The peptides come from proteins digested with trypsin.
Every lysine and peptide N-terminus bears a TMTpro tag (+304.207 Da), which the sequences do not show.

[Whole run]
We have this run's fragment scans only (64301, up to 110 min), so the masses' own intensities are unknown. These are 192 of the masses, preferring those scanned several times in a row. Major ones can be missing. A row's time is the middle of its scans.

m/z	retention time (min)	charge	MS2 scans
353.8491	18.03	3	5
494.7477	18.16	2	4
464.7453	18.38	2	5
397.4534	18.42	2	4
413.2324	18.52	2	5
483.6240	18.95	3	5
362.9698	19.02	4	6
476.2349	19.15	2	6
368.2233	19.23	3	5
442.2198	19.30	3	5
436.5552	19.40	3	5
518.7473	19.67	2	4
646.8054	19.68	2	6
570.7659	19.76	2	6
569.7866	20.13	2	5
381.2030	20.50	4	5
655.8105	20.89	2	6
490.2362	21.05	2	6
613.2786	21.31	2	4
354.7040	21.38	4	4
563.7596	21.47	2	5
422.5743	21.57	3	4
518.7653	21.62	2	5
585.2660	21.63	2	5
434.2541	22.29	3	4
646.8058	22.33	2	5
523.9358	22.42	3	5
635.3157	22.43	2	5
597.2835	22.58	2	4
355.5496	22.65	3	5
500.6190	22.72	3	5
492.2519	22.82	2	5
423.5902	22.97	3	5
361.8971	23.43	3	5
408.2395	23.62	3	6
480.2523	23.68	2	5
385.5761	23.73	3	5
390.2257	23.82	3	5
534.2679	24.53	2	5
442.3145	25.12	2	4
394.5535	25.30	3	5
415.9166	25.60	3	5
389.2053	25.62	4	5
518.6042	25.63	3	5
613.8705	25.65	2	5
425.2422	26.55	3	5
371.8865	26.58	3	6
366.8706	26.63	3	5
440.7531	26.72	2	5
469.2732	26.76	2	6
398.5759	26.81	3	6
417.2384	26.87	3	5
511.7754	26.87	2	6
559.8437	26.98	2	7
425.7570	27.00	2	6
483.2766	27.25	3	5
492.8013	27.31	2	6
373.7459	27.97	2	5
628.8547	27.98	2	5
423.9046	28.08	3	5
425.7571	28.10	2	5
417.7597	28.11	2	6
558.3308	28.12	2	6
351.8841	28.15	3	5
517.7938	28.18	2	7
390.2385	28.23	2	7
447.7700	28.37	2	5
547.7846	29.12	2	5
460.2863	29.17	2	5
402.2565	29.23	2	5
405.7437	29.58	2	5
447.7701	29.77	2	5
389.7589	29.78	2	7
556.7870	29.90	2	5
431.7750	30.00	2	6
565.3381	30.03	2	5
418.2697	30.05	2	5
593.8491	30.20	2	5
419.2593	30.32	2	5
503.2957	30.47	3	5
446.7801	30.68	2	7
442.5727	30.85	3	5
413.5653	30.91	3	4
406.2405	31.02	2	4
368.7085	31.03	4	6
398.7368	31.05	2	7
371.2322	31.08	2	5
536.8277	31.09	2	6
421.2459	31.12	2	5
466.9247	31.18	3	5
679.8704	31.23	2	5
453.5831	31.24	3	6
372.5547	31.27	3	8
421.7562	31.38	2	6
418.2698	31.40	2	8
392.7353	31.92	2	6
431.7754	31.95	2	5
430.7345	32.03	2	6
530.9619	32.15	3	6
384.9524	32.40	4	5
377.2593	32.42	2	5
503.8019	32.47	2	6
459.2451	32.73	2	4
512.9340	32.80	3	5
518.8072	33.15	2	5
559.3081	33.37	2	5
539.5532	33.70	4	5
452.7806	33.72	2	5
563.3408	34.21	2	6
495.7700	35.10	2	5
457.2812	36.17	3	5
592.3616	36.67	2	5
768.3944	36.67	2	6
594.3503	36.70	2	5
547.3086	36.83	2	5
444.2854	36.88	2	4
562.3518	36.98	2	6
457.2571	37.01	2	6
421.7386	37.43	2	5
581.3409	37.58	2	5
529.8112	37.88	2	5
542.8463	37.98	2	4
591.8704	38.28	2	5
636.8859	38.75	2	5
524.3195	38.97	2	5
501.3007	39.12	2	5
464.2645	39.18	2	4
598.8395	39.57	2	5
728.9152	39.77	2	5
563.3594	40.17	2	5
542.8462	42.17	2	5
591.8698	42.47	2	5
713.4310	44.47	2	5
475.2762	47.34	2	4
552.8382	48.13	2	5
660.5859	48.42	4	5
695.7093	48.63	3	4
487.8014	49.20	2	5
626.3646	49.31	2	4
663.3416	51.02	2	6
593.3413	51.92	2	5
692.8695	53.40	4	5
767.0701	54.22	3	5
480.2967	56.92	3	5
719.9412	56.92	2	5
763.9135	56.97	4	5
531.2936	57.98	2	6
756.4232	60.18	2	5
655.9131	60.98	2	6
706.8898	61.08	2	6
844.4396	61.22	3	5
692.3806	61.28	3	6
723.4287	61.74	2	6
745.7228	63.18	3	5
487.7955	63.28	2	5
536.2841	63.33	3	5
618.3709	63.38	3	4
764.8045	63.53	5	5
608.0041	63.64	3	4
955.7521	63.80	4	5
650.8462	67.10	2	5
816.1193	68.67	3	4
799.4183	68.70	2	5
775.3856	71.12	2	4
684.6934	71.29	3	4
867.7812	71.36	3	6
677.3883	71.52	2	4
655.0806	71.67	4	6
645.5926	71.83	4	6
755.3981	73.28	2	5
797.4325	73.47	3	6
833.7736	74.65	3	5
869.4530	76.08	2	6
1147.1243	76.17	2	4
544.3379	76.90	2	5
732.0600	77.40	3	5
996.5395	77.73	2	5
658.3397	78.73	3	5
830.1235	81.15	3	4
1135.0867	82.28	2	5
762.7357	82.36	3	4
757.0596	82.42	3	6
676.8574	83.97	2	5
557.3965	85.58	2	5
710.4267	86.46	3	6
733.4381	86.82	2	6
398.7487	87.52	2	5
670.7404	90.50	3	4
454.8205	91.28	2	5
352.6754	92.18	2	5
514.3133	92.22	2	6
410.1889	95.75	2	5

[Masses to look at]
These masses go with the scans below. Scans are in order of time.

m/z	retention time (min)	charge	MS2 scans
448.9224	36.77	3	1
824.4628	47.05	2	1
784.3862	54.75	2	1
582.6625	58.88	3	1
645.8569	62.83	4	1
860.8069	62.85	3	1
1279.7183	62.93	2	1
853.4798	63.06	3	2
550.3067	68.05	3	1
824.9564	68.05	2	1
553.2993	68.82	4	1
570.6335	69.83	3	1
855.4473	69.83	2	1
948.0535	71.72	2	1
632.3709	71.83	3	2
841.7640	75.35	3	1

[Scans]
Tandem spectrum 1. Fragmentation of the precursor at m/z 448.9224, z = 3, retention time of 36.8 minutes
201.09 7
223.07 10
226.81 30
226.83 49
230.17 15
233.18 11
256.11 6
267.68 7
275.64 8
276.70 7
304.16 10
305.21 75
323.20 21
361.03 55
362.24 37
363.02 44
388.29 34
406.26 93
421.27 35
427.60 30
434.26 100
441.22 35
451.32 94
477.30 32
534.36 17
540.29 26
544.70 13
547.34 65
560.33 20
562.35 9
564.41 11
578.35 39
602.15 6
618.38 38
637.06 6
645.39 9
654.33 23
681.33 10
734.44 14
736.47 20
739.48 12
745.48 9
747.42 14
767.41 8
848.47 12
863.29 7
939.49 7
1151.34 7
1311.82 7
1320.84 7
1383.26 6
Interpretation: TATLNVHER (prob. 99%)
Ions assigned: 304.16 (y2); 305.21 (cleaved tag); 406.26 (b1); 441.22 (y3); 477.30 (b2); 540.29 (y4); 560.33 (b3-18); 578.35 (b3); 654.33 (y5); 767.41 (y6); 939.49 (y8)

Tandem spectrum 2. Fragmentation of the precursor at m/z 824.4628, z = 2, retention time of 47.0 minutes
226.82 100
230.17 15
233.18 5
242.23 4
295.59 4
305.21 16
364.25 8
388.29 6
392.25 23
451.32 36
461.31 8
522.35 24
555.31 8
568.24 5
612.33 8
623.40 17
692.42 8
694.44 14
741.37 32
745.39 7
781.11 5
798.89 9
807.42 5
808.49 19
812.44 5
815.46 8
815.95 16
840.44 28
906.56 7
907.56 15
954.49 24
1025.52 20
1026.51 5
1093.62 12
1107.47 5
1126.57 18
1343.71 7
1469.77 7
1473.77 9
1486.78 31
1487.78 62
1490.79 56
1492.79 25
Interpretation: SYGEVNATAK (prob. 99%)
Ions assigned: 305.21 (cleaved tag); 364.25 (a1); 392.25 (b1); 451.32 (y1); 522.35 (y2); 555.31 (b2); 612.33 (b3); 623.40 (y3); 694.44 (y4); 741.37 (b4); 808.49 (y5); 812.44 (a5); 815.46 (precursor-18(2+)); 815.95 (precursor-17(2+)); 840.44 (b5); 907.56 (y6); 954.49 (b6); 1025.52 (b7); 1093.62 (y8); 1126.57 (b8)

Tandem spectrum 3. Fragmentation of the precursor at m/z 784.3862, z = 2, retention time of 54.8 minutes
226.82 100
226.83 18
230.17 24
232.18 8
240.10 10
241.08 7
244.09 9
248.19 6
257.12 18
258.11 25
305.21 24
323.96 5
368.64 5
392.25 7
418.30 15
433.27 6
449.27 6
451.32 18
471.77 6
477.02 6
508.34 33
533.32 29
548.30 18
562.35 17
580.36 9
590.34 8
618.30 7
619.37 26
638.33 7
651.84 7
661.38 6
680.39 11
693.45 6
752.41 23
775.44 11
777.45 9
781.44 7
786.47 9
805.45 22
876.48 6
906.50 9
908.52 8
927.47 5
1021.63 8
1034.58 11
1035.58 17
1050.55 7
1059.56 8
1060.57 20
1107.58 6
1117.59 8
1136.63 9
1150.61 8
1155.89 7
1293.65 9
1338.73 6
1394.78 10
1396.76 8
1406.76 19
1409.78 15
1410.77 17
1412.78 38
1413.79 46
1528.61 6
Interpretation: SGIGWTGSGGEQQ (prob. 90%)
Ions assigned: 257.12 (y2-18); 258.11 (y2-17); 305.21 (cleaved tag); 392.25 (b1); 449.27 (b2); 562.35 (b3); 619.37 (b4); 777.45 (a5); 805.45 (b5); 906.50 (b6); 1050.55 (b8); 1107.58 (b9); 1293.65 (b11)

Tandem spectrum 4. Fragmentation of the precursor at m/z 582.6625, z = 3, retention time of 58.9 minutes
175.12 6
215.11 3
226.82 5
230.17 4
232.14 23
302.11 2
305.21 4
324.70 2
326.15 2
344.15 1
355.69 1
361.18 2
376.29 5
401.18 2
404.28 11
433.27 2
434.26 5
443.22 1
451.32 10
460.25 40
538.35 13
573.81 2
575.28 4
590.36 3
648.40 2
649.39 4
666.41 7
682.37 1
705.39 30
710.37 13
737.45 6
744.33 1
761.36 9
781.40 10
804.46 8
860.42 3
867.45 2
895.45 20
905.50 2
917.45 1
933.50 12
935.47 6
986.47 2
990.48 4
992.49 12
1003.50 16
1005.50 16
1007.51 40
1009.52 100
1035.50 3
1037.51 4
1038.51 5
Interpretation: EFEANIAQSK via the M+1 peak (prob. 90%) / EFEANLAQSK via the M+1 peak (prob. 5%)
Ions assigned under the best match: 305.21 (cleaved tag); 324.70 (y3-18(2+)); 434.26 (b1); 451.32 (y1); 538.35 (y2); 648.40 (y3-18); 649.39 (y3-17); 666.41 (y3); 682.37 (a3); 710.37 (b3); 737.45 (y4); 781.40 (b4); 867.45 (a5); 895.45 (b5)

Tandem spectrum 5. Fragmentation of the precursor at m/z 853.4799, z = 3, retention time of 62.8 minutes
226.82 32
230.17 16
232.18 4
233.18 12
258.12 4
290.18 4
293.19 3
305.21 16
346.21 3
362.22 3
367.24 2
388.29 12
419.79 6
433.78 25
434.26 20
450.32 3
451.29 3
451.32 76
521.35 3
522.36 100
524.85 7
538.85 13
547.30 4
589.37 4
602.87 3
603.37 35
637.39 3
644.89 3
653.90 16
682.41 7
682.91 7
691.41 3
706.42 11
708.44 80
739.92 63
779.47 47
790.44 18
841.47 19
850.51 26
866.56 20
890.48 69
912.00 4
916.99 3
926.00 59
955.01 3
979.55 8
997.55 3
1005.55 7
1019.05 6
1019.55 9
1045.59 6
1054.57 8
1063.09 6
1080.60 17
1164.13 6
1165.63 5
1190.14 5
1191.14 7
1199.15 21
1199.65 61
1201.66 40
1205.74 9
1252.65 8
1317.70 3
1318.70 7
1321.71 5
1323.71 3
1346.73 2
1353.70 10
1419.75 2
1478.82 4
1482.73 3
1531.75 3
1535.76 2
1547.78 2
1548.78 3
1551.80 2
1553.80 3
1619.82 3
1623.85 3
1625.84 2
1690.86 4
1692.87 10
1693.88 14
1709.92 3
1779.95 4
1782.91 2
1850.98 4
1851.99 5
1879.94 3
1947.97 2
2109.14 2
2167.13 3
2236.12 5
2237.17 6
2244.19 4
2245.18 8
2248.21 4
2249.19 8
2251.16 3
Interpretation: EKPLETGDTEAAWAK (prob. 99%)
Ions assigned: 258.12 (AW internal); 305.21 (cleaved tag); 346.21 (y3-17(2+)); 433.78 (b2(2+)); 434.26 (b1); 451.32 (y1); 522.36 (y2); 538.85 (b4(2+)); 603.37 (b5(2+)); 644.89 (b6-18(2+)); 653.90 (b6(2+)); 682.41 (b7(2+)); 682.91 (b7(2+) M+1); 691.41 (y3-17); 708.44 (y3); 739.92 (b8(2+)); 779.47 (y4); 790.44 (b9(2+)); 850.51 (y5); 866.56 (b2); 890.48 (b11(2+)); 916.99 (b12-18(2+)); 926.00 (b12(2+)); 979.55 (y6); 1019.05 (b13(2+)); 1019.55 (b13(2+) M+1); 1054.57 (b14(2+)); 1063.09 (y14(2+)); 1080.60 (y7); 1205.74 (b5); 1252.65 (y9); 1353.70 (y10); 1478.82 (b8); 1482.73 (y11); 1692.87 (y13); 1693.88 (y13 M+1); 1779.95 (b11); 1850.98 (b12); 1851.99 (b12 M+1)

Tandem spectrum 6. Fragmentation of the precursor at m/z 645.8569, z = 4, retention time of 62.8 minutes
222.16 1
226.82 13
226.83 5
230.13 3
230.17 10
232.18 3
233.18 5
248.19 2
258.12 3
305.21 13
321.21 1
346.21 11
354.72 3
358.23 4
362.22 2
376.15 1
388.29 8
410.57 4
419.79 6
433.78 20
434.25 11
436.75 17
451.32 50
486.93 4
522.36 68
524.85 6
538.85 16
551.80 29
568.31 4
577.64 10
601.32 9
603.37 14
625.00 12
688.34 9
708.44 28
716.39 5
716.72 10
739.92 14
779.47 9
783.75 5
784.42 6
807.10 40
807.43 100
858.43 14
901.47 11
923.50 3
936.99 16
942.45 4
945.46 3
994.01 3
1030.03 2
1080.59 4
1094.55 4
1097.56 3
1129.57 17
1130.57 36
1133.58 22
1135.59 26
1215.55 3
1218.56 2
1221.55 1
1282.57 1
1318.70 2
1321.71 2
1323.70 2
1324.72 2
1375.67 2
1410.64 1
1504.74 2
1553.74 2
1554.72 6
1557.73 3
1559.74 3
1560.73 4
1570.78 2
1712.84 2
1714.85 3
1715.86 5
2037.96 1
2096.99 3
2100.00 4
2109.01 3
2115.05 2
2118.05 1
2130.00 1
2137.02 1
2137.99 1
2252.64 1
Against scan 5, this peptide measures about 21.98 Da heavier. The peaks in common include that scan's b2(2+), b4(2+), b5(2+), b8(2+), y1, y2, y3 and y4. Shifted by that mass, divided by the ion's charge: that scan's b11(2+) to 901.47, b12(2+) to 936.99, b13(2+) to 1030.03, y10 to 1375.67, y13 to 1714.85.
Interpretation: EKPLETGDTEAAWAK + a sodium ion in place of a proton (+21.982 Da) (site open) (prob. 90%)
Ions assigned: 305.21 (cleaved tag); 346.21 (y3-17(2+)); 354.72 (y3(2+)); 433.78 (b2(2+)); 434.25 (b1); 451.32 (y1); 522.36 (y2); 538.85 (b4(2+)); 551.80 (y7(2+)); 603.37 (b5(2+)); 688.34 (y10(2+)); 708.44 (y3); 716.39 (y14(3+)); 739.92 (b8(2+)); 779.47 (y4); 901.47 (b11(2+)); 936.99 (b12(2+)); 1030.03 (b13(2+)); 1375.67 (y10); 1714.85 (y13); 1715.86 (y13 M+1)

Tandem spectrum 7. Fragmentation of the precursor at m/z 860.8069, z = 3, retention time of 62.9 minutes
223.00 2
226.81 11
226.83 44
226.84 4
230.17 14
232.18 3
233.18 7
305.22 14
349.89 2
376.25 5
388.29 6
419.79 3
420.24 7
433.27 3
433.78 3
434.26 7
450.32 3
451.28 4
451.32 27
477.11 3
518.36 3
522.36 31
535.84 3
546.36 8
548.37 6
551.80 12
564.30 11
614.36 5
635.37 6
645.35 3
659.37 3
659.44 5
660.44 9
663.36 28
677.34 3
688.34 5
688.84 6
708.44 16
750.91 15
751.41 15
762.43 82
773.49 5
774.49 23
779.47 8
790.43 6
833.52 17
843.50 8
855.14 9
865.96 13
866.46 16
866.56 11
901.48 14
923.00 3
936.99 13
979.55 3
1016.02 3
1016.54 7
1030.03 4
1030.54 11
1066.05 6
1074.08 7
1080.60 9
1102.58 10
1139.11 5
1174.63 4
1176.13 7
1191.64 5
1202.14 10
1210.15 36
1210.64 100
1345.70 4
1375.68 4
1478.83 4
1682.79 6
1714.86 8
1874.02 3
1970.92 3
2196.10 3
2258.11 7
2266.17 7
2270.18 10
Same neutral mass as scan 6, at another charge and at about the same time. A modification may sit on another residue here, which would move the fragments between the two sites. Recurring here: scan 6's b13(2+), y1, y2, y3, y4, y10, y10(2+) and y13.
Interpretation: EKPLETGDTEAAWAK with a sodium ion in place of a proton (+21.982 Da); the site is not settled (prob. 90%)
Ions assigned: 305.22 (cleaved tag); 433.78 (b2(2+)); 434.26 (b1); 451.32 (y1); 522.36 (y2); 688.34 (y10(2+)); 688.84 (y10(2+) M+1); 708.44 (y3); 750.91 (b8(2+)); 751.41 (b8(2+) M+1); 779.47 (y4); 855.14 (precursor-17(3+)); 865.96 (b10(2+)); 866.46 (b10(2+) M+1); 866.56 (b2); 901.48 (b11(2+)); 936.99 (b12(2+)); 979.55 (y6); 1030.03 (b13(2+)); 1074.08 (y14(2+)); 1080.60 (y7); 1375.68 (y10); 1714.86 (y13)

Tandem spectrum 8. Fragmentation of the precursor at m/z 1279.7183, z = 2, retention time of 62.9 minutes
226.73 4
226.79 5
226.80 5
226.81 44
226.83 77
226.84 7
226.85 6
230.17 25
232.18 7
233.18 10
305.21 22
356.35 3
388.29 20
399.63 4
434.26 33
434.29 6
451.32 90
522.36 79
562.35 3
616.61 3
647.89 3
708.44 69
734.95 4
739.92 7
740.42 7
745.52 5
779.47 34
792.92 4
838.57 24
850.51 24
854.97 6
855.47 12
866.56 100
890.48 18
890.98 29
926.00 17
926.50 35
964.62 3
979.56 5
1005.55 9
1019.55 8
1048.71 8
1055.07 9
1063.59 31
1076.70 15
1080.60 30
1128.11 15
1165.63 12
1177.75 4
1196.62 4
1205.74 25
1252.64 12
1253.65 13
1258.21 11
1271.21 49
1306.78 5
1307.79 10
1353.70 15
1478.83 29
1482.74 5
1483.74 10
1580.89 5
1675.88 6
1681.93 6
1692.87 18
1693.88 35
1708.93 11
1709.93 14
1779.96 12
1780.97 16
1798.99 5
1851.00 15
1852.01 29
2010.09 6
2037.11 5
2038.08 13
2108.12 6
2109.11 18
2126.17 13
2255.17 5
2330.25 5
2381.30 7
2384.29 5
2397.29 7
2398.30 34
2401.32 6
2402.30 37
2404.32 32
Same neutral mass as scan 5, in a different charge state and at about the same time. Shared peaks include that scan's y4, y5, y6, y7, y9, y10, y11 and y13.
Interpretation: EKPLETGDTEAAWAK (prob. 99%)
Ions assigned: 305.21 (cleaved tag); 434.26 (b1); 434.29 (y1-17); 451.32 (y1); 522.36 (y2); 708.44 (y3); 739.92 (b8(2+)); 740.42 (b8(2+) M+1); 779.47 (y4); 838.57 (a2); 850.51 (y5); 854.97 (b10(2+)); 855.47 (b10(2+) M+1); 866.56 (b2); 890.48 (b11(2+)); 890.98 (b11(2+) M+1); 926.00 (b12(2+)); 926.50 (b12(2+) M+1); 979.56 (y6); 1048.71 (a4); 1076.70 (b4); 1080.60 (y7); 1205.74 (b5); 1252.64 (y9); 1253.65 (y9 M+1); 1271.21 (precursor-17(2+)); 1306.78 (b6); 1353.70 (y10); 1478.83 (b8); 1482.74 (y11); 1692.87 (y13); 1693.88 (y13 M+1); 1708.93 (b10); 1709.93 (b10 M+1); 1779.96 (b11); 1780.97 (b11 M+1); 1851.00 (b12); 1852.01 (b12 M+1); 2108.12 (b14)

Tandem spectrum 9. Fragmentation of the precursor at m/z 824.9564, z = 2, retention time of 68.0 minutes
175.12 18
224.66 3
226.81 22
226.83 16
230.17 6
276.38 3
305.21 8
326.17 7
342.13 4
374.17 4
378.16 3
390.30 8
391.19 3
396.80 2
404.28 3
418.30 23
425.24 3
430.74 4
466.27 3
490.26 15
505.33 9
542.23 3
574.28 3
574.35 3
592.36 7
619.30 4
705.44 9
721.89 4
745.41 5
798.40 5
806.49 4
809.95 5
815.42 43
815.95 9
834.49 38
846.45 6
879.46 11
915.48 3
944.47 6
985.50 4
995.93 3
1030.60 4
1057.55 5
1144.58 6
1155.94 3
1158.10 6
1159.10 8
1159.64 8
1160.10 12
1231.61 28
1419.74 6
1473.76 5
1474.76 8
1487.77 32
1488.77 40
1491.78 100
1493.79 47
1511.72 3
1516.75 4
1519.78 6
Interpretation: LSSLEPVEVSER (prob. 99%)
Ions assigned: 175.12 (y1); 305.21 (cleaved tag); 326.17 (EPV internal); 374.17 (y3-17); 390.30 (a1); 391.19 (y3); 418.30 (b1); 425.24 (PVEV internal); 490.26 (y4); 505.33 (b2); 574.35 (b3-18); 592.36 (b3); 619.30 (y5); 705.44 (b4); 798.40 (y7-17); 806.49 (a5); 815.42 (y7); 815.95 (precursor-18(2+)); 834.49 (b5); 944.47 (y8); 1030.60 (b7); 1057.55 (y9); 1144.58 (y10); 1159.64 (b8); 1231.61 (y11)

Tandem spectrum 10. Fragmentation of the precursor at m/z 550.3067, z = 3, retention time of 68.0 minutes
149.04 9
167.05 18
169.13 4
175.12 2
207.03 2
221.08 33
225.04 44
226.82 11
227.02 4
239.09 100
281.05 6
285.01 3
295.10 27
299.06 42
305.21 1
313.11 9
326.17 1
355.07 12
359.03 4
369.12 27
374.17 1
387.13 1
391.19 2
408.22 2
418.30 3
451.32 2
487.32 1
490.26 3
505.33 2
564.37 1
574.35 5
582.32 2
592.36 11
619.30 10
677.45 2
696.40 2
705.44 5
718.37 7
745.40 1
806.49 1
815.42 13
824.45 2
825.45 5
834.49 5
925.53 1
The same neutral mass as scan 9, at another charge and at about the same time. Recurring here: scan 9's b3, b4, b5, y1, y3, y4, y5 and y7.
Interpretation: LSSLEPVEVSER (prob. 99%)
Ions assigned: 175.12 (y1); 305.21 (cleaved tag); 374.17 (y3-17); 391.19 (y3); 408.22 (y7(2+)); 418.30 (b1); 487.32 (b2-18); 490.26 (y4); 505.33 (b2); 564.37 (a3); 574.35 (b3-18); 592.36 (b3); 619.30 (y5); 677.45 (a4); 705.44 (b4); 718.37 (y6); 806.49 (a5); 815.42 (y7); 834.49 (b5)

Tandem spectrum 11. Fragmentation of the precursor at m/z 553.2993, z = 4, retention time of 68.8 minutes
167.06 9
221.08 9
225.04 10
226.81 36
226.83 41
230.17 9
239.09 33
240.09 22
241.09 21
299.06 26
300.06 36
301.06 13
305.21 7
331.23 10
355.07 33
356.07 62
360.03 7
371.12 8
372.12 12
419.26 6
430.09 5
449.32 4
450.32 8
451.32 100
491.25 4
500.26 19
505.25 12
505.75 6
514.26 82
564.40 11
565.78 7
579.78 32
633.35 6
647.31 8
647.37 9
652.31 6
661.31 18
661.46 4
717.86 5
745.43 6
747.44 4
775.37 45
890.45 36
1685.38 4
Interpretation: NIDNEHMYLDPIK (prob. 99%)
Ions assigned: 305.21 (cleaved tag); 331.23 (y3(2+)); 419.26 (b1); 451.32 (y1); 505.25 (b6-18(2+)); 505.75 (b6-17(2+)); 514.26 (b6(2+)); 564.40 (y2); 579.78 (b7(2+)); 647.37 (b3); 652.31 (b8-18(2+)); 661.31 (b8(2+)); 661.46 (y3); 717.86 (b9(2+)); 775.37 (b10(2+)); 890.45 (b5)

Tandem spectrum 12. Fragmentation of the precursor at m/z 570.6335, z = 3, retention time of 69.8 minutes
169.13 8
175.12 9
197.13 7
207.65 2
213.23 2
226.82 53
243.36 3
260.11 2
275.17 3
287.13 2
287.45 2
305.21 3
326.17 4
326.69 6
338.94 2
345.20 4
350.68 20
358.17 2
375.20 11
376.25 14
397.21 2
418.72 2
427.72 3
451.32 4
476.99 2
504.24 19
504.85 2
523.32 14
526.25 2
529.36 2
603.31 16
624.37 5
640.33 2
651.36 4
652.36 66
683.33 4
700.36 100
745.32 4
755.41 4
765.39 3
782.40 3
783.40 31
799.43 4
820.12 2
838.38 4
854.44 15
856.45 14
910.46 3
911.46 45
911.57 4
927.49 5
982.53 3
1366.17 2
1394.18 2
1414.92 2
Interpretation: AFEMAGVPVEAER (prob. 99%)
Ions assigned: 169.13 (VP-28 internal); 175.12 (y1); 197.13 (VP internal); 260.11 (MAG internal); 287.13 (y2-17); 305.21 (cleaved tag); 326.17 (PVE internal); 350.68 (y6(2+)); 358.17 (y3-17); 375.20 (y3); 376.25 (b1); 397.21 (PVEA internal); 504.24 (y4); 523.32 (b2); 526.25 (PVEAE internal); 603.31 (y5); 624.37 (a3); 652.36 (b3); 683.33 (y6-17); 700.36 (y6); 755.41 (a4); 765.39 (b4-18); 782.40 (y7-17); 783.40 (b4); 799.43 (y7); 854.44 (b5); 856.45 (y8); 910.46 (y9-17); 911.46 (b6); 927.49 (y9)

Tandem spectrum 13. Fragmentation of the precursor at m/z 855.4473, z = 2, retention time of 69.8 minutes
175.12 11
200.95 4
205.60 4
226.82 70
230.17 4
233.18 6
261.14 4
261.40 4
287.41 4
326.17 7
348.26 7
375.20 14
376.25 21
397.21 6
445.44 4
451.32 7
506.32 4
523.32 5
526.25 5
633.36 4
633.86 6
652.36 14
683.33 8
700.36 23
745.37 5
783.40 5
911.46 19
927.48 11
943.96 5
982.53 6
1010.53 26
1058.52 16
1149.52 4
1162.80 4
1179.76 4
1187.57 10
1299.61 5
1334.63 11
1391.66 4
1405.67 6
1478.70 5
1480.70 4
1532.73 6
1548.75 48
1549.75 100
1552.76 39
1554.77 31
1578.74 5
Same neutral mass as scan 12, in a different charge state and at about the same time. Recurring here: that scan's b2, b3, b4, b6, y1, y3, y6 and y9.
Interpretation: AFEMAGVPVEAER (prob. 99%)
Ions assigned: 175.12 (y1); 326.17 (PVE internal); 348.26 (a1); 375.20 (y3); 376.25 (b1); 397.21 (PVEA internal); 523.32 (b2); 526.25 (PVEAE internal); 652.36 (b3); 683.33 (y6-17); 700.36 (y6); 783.40 (b4); 911.46 (b6); 927.48 (y9); 982.53 (a7); 1010.53 (b7); 1058.52 (y10); 1187.57 (y11); 1334.63 (y12)

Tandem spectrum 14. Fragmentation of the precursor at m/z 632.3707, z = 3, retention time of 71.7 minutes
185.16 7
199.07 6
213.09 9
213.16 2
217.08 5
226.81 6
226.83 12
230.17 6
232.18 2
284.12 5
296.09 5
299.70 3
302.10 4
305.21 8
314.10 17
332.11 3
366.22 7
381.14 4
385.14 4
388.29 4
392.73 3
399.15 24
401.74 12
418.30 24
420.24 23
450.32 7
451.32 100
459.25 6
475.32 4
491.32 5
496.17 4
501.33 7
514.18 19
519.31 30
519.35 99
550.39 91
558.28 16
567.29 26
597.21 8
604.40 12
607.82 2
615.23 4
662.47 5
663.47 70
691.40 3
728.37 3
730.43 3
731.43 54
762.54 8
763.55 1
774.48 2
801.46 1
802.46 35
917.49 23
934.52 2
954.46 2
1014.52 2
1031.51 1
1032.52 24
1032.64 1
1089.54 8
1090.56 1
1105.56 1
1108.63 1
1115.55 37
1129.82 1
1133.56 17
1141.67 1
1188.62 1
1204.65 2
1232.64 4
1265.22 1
Interpretation: LTPDADDTVLVK (prob. 99%)
Ions assigned: 185.16 (VL-28 internal); 199.07 (DT-18 internal); 213.09 (PD internal); 213.16 (VL internal); 217.08 (DT internal); 284.12 (PDA internal); 302.10 (DAD internal); 305.21 (cleaved tag); 314.10 (DDT-18 internal); 332.11 (DDT internal); 399.15 (PDAD internal); 418.30 (b1); 451.32 (y1); 501.33 (b2-18); 514.18 (PDADD internal); 519.35 (b2); 550.39 (y2); 615.23 (PDADDT internal); 663.47 (y3); 731.43 (b4); 762.54 (y4); 802.46 (b5); 917.49 (b6); 1032.52 (b7); 1105.56 (a8); 1115.55 (b8-18); 1133.56 (b8); 1232.64 (b9)

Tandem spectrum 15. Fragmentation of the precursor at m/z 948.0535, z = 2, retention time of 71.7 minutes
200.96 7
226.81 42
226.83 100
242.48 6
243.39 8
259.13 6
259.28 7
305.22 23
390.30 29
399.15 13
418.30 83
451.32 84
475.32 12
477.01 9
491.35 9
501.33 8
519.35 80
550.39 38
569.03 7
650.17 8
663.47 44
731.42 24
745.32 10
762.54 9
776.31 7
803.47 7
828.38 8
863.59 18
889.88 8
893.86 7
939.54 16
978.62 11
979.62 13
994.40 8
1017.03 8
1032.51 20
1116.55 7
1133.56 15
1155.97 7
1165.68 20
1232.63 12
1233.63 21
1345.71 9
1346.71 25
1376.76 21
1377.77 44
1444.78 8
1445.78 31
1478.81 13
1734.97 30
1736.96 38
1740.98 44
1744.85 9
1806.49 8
The same neutral mass as scan 14, at another charge and at about the same time. Shared peaks include that scan's b4, b7, b8, b9, y1, y2, y3 and y4.
Interpretation: LTPDADDTVLVK (prob. 99%)
Ions assigned: 305.22 (cleaved tag); 390.30 (a1); 399.15 (PDAD internal); 418.30 (b1); 451.32 (y1); 491.35 (a2); 501.33 (b2-18); 519.35 (b2); 550.39 (y2); 663.47 (y3); 731.42 (b4); 762.54 (y4); 863.59 (y5); 939.54 (precursor-17(2+)); 978.62 (y6); 979.62 (y6 M+1); 1032.51 (b7); 1133.56 (b8); 1232.63 (b9); 1345.71 (b10); 1376.76 (y10); 1444.78 (b11)

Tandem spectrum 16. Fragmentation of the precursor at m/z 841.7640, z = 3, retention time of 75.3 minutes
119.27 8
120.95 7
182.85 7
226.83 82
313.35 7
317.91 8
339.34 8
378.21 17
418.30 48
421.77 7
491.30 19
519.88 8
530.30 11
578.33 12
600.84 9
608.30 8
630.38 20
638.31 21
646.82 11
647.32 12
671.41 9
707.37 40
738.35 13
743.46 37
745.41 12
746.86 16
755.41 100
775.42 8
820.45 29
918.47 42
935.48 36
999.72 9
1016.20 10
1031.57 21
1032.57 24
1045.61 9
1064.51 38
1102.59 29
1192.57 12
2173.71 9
Interpretation: WSELDEQTQALYPQQNLR (prob. 99%)
Ions assigned: 378.21 (y6(2+)); 491.30 (b1); 530.30 (y4); 578.33 (b2); 707.37 (b3); 755.41 (y6); 820.45 (b4); 918.47 (y7); 935.48 (b5); 1031.57 (y8); 1032.57 (y8 M+1); 1064.51 (b6); 1102.59 (y9); 1192.57 (b7)

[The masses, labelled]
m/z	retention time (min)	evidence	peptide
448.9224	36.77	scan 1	TATLNVHER
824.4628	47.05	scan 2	SYGEVNATAK
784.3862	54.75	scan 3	SGIGWTGSGGEQQ
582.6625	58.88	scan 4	EFEANIAQSK via the M+1 peak
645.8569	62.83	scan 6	EKPLETGDTEAAWAK + a sodium ion in place of a proton (+21.982 Da) (site open)
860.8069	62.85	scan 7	EKPLETGDTEAAWAK with a sodium ion in place of a proton (+21.982 Da) (unlocalised)
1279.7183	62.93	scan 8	EKPLETGDTEAAWAK
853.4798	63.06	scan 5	EKPLETGDTEAAWAK
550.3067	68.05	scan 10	LSSLEPVEVSER
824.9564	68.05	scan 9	LSSLEPVEVSER
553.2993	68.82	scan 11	NIDNEHMYLDPIK
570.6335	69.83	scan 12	AFEMAGVPVEAER
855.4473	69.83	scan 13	AFEMAGVPVEAER
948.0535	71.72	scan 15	LTPDADDTVLVK
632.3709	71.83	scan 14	LTPDADDTVLVK
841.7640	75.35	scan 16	WSELDEQTQALYPQQNLR